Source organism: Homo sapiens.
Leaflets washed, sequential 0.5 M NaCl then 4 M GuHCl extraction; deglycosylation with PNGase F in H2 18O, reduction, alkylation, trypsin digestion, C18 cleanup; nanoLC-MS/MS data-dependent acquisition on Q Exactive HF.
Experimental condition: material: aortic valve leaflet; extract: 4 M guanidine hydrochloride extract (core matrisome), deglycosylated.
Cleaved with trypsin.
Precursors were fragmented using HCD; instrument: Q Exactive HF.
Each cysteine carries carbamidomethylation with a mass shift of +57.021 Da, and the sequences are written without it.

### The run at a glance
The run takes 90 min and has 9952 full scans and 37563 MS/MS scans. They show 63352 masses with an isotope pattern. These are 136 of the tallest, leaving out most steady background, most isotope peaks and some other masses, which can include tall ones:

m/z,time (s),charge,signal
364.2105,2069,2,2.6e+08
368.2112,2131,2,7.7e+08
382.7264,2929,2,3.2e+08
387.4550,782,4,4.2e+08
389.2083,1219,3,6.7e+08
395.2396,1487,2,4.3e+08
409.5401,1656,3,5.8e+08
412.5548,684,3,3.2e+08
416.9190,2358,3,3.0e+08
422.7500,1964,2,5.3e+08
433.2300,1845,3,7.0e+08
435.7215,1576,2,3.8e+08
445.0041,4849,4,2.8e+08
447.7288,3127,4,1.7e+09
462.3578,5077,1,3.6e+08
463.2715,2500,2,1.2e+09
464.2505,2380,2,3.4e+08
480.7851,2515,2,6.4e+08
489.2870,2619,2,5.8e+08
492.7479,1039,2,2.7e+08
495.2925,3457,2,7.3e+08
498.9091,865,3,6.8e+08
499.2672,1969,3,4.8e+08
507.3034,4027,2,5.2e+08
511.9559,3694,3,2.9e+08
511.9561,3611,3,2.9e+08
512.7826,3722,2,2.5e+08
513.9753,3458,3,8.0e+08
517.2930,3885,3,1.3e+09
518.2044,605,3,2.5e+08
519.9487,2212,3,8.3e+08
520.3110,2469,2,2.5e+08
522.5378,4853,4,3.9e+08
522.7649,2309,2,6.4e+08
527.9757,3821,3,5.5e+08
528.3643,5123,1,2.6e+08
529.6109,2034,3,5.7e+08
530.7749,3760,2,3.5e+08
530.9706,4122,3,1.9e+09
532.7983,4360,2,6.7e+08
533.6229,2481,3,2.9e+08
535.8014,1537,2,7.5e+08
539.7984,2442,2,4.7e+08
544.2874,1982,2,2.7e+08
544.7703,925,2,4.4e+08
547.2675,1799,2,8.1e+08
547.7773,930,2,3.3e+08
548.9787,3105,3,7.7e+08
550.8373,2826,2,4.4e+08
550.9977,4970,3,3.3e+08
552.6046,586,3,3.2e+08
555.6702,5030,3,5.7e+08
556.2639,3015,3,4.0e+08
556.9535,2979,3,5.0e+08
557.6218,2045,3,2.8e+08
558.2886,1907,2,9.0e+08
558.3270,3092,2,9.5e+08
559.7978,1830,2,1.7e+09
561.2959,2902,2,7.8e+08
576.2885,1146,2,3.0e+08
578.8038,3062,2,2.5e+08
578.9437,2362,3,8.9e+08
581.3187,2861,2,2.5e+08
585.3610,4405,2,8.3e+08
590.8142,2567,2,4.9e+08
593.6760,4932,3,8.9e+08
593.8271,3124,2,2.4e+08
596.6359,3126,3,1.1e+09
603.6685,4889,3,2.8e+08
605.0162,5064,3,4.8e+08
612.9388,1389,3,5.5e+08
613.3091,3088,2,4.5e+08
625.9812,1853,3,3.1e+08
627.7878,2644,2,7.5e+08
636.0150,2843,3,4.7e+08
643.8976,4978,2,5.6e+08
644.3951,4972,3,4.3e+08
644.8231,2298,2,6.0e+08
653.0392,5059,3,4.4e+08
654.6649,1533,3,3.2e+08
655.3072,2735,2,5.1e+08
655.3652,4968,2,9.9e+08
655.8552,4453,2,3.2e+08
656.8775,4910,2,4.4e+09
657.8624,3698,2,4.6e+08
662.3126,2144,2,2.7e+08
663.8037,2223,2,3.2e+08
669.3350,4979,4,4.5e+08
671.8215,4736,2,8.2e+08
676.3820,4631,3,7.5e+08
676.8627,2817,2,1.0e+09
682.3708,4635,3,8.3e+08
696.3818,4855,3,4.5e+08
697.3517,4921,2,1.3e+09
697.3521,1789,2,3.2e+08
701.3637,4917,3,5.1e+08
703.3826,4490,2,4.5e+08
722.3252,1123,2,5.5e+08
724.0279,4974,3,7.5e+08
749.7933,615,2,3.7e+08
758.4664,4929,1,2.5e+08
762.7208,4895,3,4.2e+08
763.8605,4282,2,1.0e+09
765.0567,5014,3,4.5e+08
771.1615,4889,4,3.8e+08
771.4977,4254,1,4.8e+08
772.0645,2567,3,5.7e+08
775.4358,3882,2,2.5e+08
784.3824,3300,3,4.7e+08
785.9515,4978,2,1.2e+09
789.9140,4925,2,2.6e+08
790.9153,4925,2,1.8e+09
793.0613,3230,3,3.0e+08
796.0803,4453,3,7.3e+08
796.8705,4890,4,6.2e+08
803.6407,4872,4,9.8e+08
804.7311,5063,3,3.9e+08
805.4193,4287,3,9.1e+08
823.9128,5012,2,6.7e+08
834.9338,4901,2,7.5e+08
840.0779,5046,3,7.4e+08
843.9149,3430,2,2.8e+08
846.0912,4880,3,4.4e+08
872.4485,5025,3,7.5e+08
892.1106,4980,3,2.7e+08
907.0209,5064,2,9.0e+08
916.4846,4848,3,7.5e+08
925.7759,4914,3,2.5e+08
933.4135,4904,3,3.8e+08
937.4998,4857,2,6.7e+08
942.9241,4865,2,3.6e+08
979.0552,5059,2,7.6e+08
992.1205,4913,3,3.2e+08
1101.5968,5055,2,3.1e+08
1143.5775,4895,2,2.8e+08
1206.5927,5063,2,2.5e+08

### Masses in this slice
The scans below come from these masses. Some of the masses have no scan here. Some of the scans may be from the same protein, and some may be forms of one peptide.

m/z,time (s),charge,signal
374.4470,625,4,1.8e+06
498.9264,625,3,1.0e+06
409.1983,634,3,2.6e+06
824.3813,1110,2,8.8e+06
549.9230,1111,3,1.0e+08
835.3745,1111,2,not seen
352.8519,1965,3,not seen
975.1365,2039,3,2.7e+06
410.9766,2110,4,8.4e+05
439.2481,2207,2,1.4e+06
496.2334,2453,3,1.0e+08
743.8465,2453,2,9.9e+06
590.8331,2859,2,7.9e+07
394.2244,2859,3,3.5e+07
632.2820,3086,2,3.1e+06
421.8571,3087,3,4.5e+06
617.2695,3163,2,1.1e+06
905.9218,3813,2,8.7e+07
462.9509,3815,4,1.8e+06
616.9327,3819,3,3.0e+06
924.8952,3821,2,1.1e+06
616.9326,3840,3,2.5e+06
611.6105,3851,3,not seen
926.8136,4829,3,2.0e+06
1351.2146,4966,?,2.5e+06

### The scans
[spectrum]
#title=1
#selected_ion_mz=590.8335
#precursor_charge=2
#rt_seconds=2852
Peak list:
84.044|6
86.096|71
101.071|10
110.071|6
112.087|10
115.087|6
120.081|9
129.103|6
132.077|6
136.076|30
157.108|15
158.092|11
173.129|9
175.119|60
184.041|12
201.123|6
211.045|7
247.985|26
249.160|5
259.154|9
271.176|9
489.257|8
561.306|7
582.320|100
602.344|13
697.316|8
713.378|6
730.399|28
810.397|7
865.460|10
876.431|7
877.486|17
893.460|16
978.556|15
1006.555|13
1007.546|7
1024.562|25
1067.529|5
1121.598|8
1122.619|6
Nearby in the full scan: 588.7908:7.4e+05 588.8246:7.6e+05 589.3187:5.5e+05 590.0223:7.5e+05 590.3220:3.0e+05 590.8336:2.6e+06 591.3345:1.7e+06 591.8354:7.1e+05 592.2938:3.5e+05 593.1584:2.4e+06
Labelled peaks:
- 175.12: y1
- 877.49: y7
- 1024.56: y8
- 489.26: b4
- 602.34: b5
- 730.40: b6
- 893.46: b7
- 1006.56: b8
- 157.11: y1-H2O
- 158.09: y1-NH3
- 271.18: y2-NH3
- 1007.55: y8-NH3
- 713.38: b6-NH3
- 876.43: b7-NH3
- 978.56: a8
- 582.32: p-NH3 2+
- 84.04: imm Q-NH3
- 86.10: imm L/I
- 101.07: imm Q
- 112.09: imm R-NH3
- 120.08: imm F
- 136.08: imm Y
Candidates:
* RFNALQYLR: very high
Source protein: Lumican (LUM, P51884)

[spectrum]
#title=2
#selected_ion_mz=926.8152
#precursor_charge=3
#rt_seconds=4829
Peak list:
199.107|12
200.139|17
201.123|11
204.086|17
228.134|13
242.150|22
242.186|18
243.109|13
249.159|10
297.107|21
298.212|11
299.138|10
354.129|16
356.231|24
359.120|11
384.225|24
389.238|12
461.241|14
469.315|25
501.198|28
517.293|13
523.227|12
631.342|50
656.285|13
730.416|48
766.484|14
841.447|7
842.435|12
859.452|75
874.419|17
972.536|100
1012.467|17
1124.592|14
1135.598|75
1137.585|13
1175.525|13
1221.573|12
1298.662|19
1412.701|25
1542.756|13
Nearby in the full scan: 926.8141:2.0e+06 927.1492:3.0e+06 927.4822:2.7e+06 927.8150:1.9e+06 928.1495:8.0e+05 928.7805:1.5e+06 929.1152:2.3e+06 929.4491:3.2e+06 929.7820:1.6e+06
Labelled peaks:
- 389.24: y3
- 517.29: y4
- 631.34: y5
- 730.42: y6
- 859.45: y7
- 972.54: y8
- 1135.60: y9
- 1298.66: y10
- 1412.70: y11
- 242.19: b2
- 356.23: b3
- 469.32: b4
- 766.48: b7
- 1124.59: b10
- 841.45: y7-H2O
- 842.44: y7-NH3
- 199.11: int PT
- 200.14: int NI-CO
- 201.12: int TV
- 228.13: int NI
- 242.15: int QL
- 243.11: int NQ
- 359.12: int NEN[Deamidated]
- 656.29: int PTVNEN[Deamidated]
Candidates:
* LKNIPTVNEN[Deamidated]LENYYLEVNQLEK: low
* LKNIPTVN[Deamidated]ENLENYYLEVNQLEK: very low
The doubt is over which residue is modified.
Source protein: Lumican (LUM, P51884)

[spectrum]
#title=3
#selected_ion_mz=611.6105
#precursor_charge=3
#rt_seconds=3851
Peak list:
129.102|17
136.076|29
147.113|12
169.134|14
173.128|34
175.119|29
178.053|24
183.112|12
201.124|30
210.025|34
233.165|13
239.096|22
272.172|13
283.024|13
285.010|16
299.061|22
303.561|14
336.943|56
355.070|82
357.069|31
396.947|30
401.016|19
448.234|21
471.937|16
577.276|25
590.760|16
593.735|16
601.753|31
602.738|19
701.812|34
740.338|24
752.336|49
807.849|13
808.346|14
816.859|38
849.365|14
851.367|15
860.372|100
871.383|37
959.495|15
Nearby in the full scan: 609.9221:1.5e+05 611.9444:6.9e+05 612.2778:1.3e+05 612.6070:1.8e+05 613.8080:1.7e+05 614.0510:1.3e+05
Labelled peaks: -
Candidates: unassigned

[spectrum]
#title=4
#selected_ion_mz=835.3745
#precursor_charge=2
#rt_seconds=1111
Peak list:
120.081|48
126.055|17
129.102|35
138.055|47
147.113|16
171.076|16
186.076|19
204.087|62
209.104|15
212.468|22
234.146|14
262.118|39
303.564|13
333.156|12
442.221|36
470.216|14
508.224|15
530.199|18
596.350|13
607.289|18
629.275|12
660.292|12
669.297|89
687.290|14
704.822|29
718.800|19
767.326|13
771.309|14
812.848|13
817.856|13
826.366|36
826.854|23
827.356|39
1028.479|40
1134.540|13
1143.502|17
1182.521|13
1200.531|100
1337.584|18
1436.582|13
Labelled peaks: -
Candidates: not identified

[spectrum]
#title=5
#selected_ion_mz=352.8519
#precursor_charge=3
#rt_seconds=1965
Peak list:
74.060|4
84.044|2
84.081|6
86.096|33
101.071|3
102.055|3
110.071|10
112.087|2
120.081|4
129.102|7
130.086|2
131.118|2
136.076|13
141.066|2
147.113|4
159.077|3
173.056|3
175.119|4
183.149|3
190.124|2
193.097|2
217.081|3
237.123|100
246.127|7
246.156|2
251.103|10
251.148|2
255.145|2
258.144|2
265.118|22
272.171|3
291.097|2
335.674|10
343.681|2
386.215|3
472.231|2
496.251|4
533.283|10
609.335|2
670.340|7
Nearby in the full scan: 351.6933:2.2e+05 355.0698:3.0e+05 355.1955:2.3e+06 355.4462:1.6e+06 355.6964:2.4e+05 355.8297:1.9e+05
Labelled peaks:
- 175.12: y1
- 272.17: y2
- 386.22: y3
- 533.28: y4
- 670.34: y5
- 335.67: y5 2+
- 472.23: y7 2+
- 255.15: y2-NH3
- 246.13: a2
- 86.10: imm L/I
- 110.07: imm H
- 112.09: imm R-NH3
- 120.08: imm F
Candidates:
* LCLHFNPR: very high
Source protein: Galectin-1 (LGALS1, P09382)

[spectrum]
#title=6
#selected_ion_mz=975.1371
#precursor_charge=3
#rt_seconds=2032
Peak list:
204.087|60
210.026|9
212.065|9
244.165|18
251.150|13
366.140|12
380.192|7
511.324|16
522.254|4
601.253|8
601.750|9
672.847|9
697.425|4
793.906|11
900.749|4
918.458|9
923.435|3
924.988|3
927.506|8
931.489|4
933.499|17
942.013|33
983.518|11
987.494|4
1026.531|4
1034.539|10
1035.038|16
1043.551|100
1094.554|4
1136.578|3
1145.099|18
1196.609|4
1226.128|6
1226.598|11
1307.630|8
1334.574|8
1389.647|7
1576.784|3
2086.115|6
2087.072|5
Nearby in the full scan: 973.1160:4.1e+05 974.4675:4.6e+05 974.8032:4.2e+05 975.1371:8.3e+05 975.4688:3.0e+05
Labelled peaks:
- 244.17: y2
- 511.32: y5
- 697.43: y7
- 927.51: y9
- 251.15: b2
- 204.09: HexNAc
- 366.14: HexHexNAc
- 942.01: Y0 2+
- 1043.55: Y1 2+
- 1145.10: Y2 2+
Candidates:
* LHINHNN[Glycan:HexNAc2Hex3Fuc1]LTESVGPLPK with an M+2 precursor: high
Source protein: Lumican (LUM, P51884)

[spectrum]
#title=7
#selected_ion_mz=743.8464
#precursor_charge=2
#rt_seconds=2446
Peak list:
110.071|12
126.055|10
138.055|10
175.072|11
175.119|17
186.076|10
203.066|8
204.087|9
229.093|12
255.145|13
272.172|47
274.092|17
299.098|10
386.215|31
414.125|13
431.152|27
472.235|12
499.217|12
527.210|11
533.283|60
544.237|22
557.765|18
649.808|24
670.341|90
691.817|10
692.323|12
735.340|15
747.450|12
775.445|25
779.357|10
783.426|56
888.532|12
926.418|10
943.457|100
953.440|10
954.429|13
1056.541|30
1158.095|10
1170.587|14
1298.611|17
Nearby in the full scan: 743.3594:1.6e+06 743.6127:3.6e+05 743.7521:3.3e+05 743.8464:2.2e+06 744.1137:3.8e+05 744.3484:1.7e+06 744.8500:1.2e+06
Against scan 5, the neutral mass is about 430.14 Da heavier. Shared peaks include that scan's y1, y2, y3, y4, y5 and y7 2+.
Labelled peaks:
- 175.12: y1
- 272.17: y2
- 386.22: y3
- 533.28: y4
- 670.34: y5
- 783.43: y6
- 943.46: y7
- 472.24: y7 2+
- 1056.54: y8
- 1170.59: y9
- 203.07: b2
- 431.15: b4
- 544.24: b5
- 255.15: y2-NH3
- 299.10: b3-H2O
- 414.13: b4-NH3
- 527.21: b5-NH3
- 175.07: a2
- 735.34: p-NH3 2+
- 229.09: int NN
- 110.07: imm H
Candidates:
* DSNNLCLHFNPR: very high
Source protein: Galectin-1 (LGALS1, P09382)

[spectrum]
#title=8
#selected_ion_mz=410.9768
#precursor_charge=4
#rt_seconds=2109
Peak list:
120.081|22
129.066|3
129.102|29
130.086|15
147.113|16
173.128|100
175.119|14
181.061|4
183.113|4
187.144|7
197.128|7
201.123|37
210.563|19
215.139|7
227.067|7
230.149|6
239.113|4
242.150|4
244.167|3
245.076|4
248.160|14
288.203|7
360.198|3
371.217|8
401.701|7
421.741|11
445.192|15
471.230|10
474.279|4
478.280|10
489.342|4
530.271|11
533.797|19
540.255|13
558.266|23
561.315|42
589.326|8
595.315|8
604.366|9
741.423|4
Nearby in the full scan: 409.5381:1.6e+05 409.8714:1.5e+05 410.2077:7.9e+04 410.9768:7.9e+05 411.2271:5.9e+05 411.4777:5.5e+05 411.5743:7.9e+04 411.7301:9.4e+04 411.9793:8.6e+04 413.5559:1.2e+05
Labelled peaks:
- 147.11: y1
- 248.16: y2
- 489.34: y4
- 604.37: y5
- 741.42: y6
- 371.22: y6 2+
- 421.74: y7 2+
- 478.28: y8 2+
- 201.12: b2
- 445.19: b4
- 129.10: y1-H2O
- 130.09: y1-NH3
- 230.15: y2-H2O
- 533.80: y9-NH3 2+
- 183.11: b2-H2O
- 173.13: a2
- 187.14: int LT-CO
- 197.13: int LT-H2O
- 215.14: int LT
- 227.07: int ED-H2O
- 239.11: int TH
- 242.15: int LQ
- 245.08: int ED
Candidates:
* SLEDLQLTHN[Deamidated]KITK: very high
Source protein: Lumican (LUM, P51884)

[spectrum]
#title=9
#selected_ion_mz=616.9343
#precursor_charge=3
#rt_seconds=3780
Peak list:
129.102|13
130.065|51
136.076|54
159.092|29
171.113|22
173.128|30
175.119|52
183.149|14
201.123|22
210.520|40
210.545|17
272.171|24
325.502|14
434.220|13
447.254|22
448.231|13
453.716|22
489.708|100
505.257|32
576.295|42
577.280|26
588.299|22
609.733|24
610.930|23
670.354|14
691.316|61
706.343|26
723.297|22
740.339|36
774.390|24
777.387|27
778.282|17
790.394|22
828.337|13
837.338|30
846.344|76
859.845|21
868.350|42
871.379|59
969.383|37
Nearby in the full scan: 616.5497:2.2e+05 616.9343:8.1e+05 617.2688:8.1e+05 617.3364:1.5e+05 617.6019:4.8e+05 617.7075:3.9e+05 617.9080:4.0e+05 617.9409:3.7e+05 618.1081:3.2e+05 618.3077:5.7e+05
Labelled peaks:
- 175.12: y1
- 448.23: y3
- 577.28: y4
- 740.34: y5
- 871.38: y6
- 609.73: y9 2+
- 868.35: y14 2+
- 201.12: b2
- 859.85: y14-NH3 2+
- 173.13: a2
- 610.93: p-H2O 3+
- 136.08: imm Y
Candidates:
* ISETSLPPDMYECLR plus a potassium ion in place of a proton (+37.956 Da), site not determined: high
Source protein: Lumican (LUM, P51884)

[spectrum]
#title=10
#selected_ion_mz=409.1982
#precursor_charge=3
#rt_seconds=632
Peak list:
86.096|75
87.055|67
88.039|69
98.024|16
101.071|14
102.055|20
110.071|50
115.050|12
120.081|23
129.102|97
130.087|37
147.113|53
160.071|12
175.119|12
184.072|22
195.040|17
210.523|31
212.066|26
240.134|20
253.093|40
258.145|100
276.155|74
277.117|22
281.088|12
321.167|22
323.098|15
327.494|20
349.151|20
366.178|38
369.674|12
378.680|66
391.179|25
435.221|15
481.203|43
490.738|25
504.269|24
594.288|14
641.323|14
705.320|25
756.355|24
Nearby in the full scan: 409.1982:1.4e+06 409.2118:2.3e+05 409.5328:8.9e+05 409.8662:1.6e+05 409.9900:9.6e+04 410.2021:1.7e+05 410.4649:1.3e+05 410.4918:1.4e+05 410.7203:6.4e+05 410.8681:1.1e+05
Labelled peaks:
- 147.11: y1
- 276.16: y2
- 391.18: y3
- 504.27: y4
- 641.32: y5
- 321.17: y5 2+
- 756.36: y6
- 378.68: y6 2+
- 435.22: y7 2+
- 129.10: y1-H2O
- 130.09: y1-NH3
- 258.15: y2-H2O
- 369.67: y6-H2O 2+
- 490.74: y8-NH3 2+
- 212.07: b2-NH3
- 87.06: a1
- 253.09: int DH
- 366.18: int IDH
- 481.20: int DHID
- 86.10: imm L/I
- 88.04: imm D
- 101.07: imm Q
- 102.06: imm E
- 110.07: imm H
Candidates:
* NNQIDHIDEK: very high
Source protein: Lumican (LUM, P51884)

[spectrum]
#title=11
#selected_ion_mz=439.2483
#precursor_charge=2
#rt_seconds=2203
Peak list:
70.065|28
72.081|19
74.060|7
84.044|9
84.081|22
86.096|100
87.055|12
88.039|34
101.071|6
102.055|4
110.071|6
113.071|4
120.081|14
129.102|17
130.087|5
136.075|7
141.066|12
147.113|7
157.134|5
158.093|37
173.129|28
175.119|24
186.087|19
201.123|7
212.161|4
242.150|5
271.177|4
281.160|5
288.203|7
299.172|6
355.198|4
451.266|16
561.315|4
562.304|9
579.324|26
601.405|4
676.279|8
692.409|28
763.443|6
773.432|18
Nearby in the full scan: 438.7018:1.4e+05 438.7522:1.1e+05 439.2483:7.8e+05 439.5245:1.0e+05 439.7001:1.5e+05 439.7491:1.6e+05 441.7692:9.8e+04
Compared with scan 1, the neutral mass is about 303.17 Da lighter. The peaks in common include that scan's y1. Shifted by that mass: scan 1's b4 to 186.09 (b2 here), b5 to 299.17 (b3 here).
Labelled peaks:
- 175.12: y1
- 288.20: y2
- 451.27: y3
- 579.32: y4
- 692.41: y5
- 763.44: y6
- 186.09: b2
- 299.17: b3
- 561.32: y4-H2O
- 562.30: y4-NH3
- 281.16: b3-H2O
- 87.06: a1
- 158.09: a2
- 271.18: a3
- 242.15: int LQ
- 84.04: imm Q-NH3
- 86.10: imm L/I
- 101.07: imm Q
- 136.08: imm Y
Candidates:
* NALQYLR: very high
Source protein: Lumican (LUM, P51884)

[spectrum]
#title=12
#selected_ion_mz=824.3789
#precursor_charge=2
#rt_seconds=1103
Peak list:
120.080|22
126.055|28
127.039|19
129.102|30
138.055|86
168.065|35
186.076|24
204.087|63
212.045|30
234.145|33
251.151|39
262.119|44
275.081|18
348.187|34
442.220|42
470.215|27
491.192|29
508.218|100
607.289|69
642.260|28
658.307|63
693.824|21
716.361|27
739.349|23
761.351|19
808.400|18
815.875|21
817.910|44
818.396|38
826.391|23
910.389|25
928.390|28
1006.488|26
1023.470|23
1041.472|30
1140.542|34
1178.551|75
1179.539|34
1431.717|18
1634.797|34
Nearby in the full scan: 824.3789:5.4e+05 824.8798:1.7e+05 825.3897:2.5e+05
Labelled peaks:
- 234.15: y2
- 348.19: y3
- 508.22: y4
- 607.29: y5
- 1006.49: y9
- 1178.55: y11
- 658.31: y12 2+
- 693.82: y13 2+
- 262.12: b2
- 470.22: b4
- 642.26: b6
- 928.39: b9
- 1041.47: b10
- 1140.54: b11
- 129.10: y1-H2O
- 491.19: y4-NH3
- 910.39: b9-H2O
- 1023.47: b10-H2O
- 442.22: a4
- 815.88: p-NH3 2+
- 275.08: int CN
- 120.08: imm F
Candidates:
* FNAHGDANTIVCNSK: very high
Source protein: Galectin-1 (LGALS1, P09382)

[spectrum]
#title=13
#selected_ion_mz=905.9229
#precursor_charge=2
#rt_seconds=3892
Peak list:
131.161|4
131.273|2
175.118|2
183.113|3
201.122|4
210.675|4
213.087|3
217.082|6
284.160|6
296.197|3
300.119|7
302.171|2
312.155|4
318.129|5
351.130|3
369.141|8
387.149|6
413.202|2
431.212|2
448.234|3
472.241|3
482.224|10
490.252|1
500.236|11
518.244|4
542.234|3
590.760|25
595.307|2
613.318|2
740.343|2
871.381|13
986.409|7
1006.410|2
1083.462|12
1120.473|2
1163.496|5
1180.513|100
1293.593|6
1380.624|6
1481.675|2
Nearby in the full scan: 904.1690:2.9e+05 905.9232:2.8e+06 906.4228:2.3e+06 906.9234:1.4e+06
Against scan 9, this peptide measures about 37.95 Da lighter. Recurring here: that scan's b2, y1, y3, y5 and y6. Moved by the same mass, divided by the ion's charge: that scan's y9 2+ to 590.76.
Labelled peaks:
- 175.12: y1
- 448.23: y3
- 740.34: y5
- 871.38: y6
- 986.41: y7
- 1083.46: y8
- 542.23: y8 2+
- 1180.51: y9
- 590.76: y9 2+
- 1293.59: y10
- 1380.62: y11
- 1481.68: y12
- 201.12: b2
- 431.21: b4
- 518.24: b5
- 1163.50: y9-NH3
- 183.11: b2-H2O
- 312.16: b3-H2O
- 413.20: b4-H2O
- 500.24: b5-H2O
- 613.32: b6-H2O
- 302.17: a3
- 490.25: a5
- 213.09: int PD
- 217.08: int SE
- 300.12: int SET-H2O
- 318.13: int SET
Candidates:
* ISETSLPPDMYECLR: very high
Source protein: Lumican (LUM, P51884)

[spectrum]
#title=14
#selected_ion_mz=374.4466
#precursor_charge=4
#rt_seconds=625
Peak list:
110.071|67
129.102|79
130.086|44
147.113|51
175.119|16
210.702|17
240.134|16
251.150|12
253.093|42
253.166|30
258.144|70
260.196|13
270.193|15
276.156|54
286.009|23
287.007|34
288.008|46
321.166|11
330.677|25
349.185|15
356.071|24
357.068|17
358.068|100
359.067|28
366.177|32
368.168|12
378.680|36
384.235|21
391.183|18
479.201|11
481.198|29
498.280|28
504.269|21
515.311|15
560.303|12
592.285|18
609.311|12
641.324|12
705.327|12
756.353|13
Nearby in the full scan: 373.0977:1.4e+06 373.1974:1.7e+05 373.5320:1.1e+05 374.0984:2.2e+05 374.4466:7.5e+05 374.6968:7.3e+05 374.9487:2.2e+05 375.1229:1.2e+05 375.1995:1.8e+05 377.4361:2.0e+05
Against scan 10, the neutral mass is about 269.18 Da heavier. Shared peaks include scan 10's y1, y2, y3, y4, y5, y5 2+, y6 and y6 2+.
Labelled peaks:
- 147.11: y1
- 276.16: y2
- 391.18: y3
- 504.27: y4
- 641.32: y5
- 321.17: y5 2+
- 756.35: y6
- 378.68: y6 2+
- 270.19: b2
- 384.24: b3
- 498.28: b4
- 129.10: y1-H2O
- 130.09: y1-NH3
- 258.14: y2-H2O
- 253.17: b2-NH3
- 609.31: b5-NH3
- 251.15: int HI
- 253.09: int DH
- 366.18: int IDH
- 110.07: imm H
Candidates:
* LRNNQIDHIDEK: very high
Source protein: Lumican (LUM, P51884)

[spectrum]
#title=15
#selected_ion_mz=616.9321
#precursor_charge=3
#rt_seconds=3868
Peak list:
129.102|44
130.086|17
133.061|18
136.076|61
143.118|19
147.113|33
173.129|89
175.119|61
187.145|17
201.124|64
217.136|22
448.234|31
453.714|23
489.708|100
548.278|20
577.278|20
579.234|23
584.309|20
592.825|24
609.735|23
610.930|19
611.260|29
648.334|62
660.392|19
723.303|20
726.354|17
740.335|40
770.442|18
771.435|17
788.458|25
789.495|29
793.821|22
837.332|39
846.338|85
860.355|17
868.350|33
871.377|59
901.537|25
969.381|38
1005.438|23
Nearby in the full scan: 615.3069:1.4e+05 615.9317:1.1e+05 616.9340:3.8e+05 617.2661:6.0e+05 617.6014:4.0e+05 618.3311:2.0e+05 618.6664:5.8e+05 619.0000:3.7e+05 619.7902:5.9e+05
Against scan 13, the neutral mass is about 37.94 Da heavier. Recurring here: that scan's b2, y1, y3, y5 and y6. Shifted by that mass, divided by the ion's charge: scan 13's y9 2+ to 609.74.
Labelled peaks:
- 175.12: y1
- 448.23: y3
- 577.28: y4
- 740.34: y5
- 871.38: y6
- 609.74: y9 2+
- 868.35: y14 2+
- 579.23: y14 3+
- 201.12: b2
- 723.30: y5-NH3
- 173.13: a2
- 610.93: p-H2O 3+
- 611.26: p-NH3 3+
- 136.08: imm Y
Candidates:
* ISETSLPPDMYECLR and a calcium ion in place of two protons (+37.947 Da), position not fixed by the fragments: high
Source protein: Lumican (LUM, P51884)

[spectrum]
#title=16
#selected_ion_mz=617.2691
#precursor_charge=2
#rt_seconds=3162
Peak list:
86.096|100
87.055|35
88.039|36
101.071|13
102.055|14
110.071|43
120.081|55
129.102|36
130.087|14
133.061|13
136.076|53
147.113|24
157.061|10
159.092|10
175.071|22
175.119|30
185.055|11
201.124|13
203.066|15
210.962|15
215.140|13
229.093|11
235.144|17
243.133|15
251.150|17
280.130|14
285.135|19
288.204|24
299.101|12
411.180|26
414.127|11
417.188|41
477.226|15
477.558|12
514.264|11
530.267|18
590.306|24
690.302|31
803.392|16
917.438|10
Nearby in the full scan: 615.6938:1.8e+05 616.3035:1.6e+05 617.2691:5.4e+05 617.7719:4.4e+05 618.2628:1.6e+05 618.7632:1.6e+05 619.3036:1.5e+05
Compared with scan 7, this peptide measures about 253.15 Da lighter. Shared peaks include that scan's b2. Shifted by that mass: that scan's y3 to 133.06 (y1 here), y4 to 280.13 (y2 here), y5 to 417.19 (y3 here), y6 to 530.27 (y4 here), y7 to 690.30 (y5 here).
Labelled peaks:
- 133.06: y1
- 280.13: y2
- 417.19: y3
- 530.27: y4
- 690.30: y5
- 803.39: y6
- 917.44: y7
- 203.07: b2
- 185.06: b2-H2O
- 299.10: b3-H2O
- 414.13: b4-NH3
- 88.04: a1
- 175.07: a2
- 229.09: int NN
- 251.15: int LH
- 285.14: int HF
- 411.18: int CLH
- 86.10: imm L/I
- 87.06: imm N
- 110.07: imm H
- 120.08: imm F
Candidates:
* DSNNLCLHFN: very high
Source protein: Galectin-1 (LGALS1, P09382)

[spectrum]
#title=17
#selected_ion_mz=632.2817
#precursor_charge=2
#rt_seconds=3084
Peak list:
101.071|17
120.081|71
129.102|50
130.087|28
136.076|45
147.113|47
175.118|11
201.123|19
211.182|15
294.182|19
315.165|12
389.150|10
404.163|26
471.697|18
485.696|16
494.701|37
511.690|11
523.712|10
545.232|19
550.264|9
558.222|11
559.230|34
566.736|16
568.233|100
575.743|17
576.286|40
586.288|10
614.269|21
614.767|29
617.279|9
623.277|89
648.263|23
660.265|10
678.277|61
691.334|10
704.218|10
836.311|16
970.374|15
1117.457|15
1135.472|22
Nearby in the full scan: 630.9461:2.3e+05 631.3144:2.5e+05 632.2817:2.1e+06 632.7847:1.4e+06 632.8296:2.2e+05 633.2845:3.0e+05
Labelled peaks:
- 147.11: y1
- 294.18: y2
- 586.29: y4
- 836.31: y6
- 575.74: y9 2+
- 201.12: b2
- 315.17: b3
- 678.28: b6
- 970.37: b8
- 1117.46: b9
- 129.10: y1-H2O
- 130.09: y1-NH3
- 523.71: y8-NH3 2+
- 566.74: y9-H2O 2+
- 660.27: b6-H2O
- 623.28: p-H2O 2+
- 120.08: imm F
- 136.08: imm Y
Candidates:
* ISNIPDEYFK with a calcium ion in place of two protons (+37.947 Da); the site is not settled: high
Source protein: Lumican (LUM, P51884)

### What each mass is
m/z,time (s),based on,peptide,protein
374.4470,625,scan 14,LRNNQIDHIDEK,LUM
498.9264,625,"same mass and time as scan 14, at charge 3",LRNNQIDHIDEK,LUM
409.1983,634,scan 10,NNQIDHIDEK,LUM
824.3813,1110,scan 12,FNAHGDANTIVCNSK,LGALS1
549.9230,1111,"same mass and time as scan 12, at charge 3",FNAHGDANTIVCNSK,LGALS1
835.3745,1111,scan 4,not assigned,-
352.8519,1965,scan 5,LCLHFNPR,LGALS1
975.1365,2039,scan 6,LHINHNN[Glycan:HexNAc2Hex3Fuc1]LTESVGPLPK with an M+2 precursor,LUM
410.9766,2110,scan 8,SLEDLQLTHN[Deamidated]KITK,LUM
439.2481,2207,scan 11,NALQYLR,LUM
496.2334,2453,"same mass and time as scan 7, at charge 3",DSNNLCLHFNPR,LGALS1
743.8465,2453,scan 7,DSNNLCLHFNPR,LGALS1
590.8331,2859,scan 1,RFNALQYLR,LUM
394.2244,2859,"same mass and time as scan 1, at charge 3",RFNALQYLR,LUM
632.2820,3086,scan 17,"ISNIPDEYFK plus a calcium ion in place of two protons (+37.947 Da), site not determined",LUM
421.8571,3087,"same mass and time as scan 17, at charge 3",ISNIPDEYFK + a calcium ion in place of two protons (+37.947 Da) (site open),LUM
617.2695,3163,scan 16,DSNNLCLHFN,LGALS1
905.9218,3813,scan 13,ISETSLPPDMYECLR,LUM
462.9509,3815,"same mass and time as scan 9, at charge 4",ISETSLPPDMYECLR + a potassium ion in place of a proton (+37.956 Da) (site open),LUM
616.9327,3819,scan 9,"ISETSLPPDMYECLR, carrying a potassium ion in place of a proton (+37.956 Da) at an undetermined site",LUM
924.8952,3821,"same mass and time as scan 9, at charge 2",ISETSLPPDMYECLR + a potassium ion in place of a proton (+37.956 Da) (site open),LUM
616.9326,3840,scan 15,ISETSLPPDMYECLR with a calcium ion in place of two protons (+37.947 Da); the site is not settled,LUM
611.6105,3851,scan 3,not assigned,-
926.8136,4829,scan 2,LKNIPTVNEN[Deamidated]LENYYLEVNQLEK (site uncertain),LUM
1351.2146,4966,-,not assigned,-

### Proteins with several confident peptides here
- Scans 1, 2, 6, 8, 9, 10, 11, 13, 14, 15 and 17: 9 peptides of Lumican (LUM, P51884). These scans cover residues 73-84, 121-151, 217-235, 266-288 and 316-330 of its 338 residues.
- Scans 5, 7, 12 and 16: 4 peptides of Galectin-1 (LGALS1, P09382). These scans cover residues 38-64 of its 135 residues.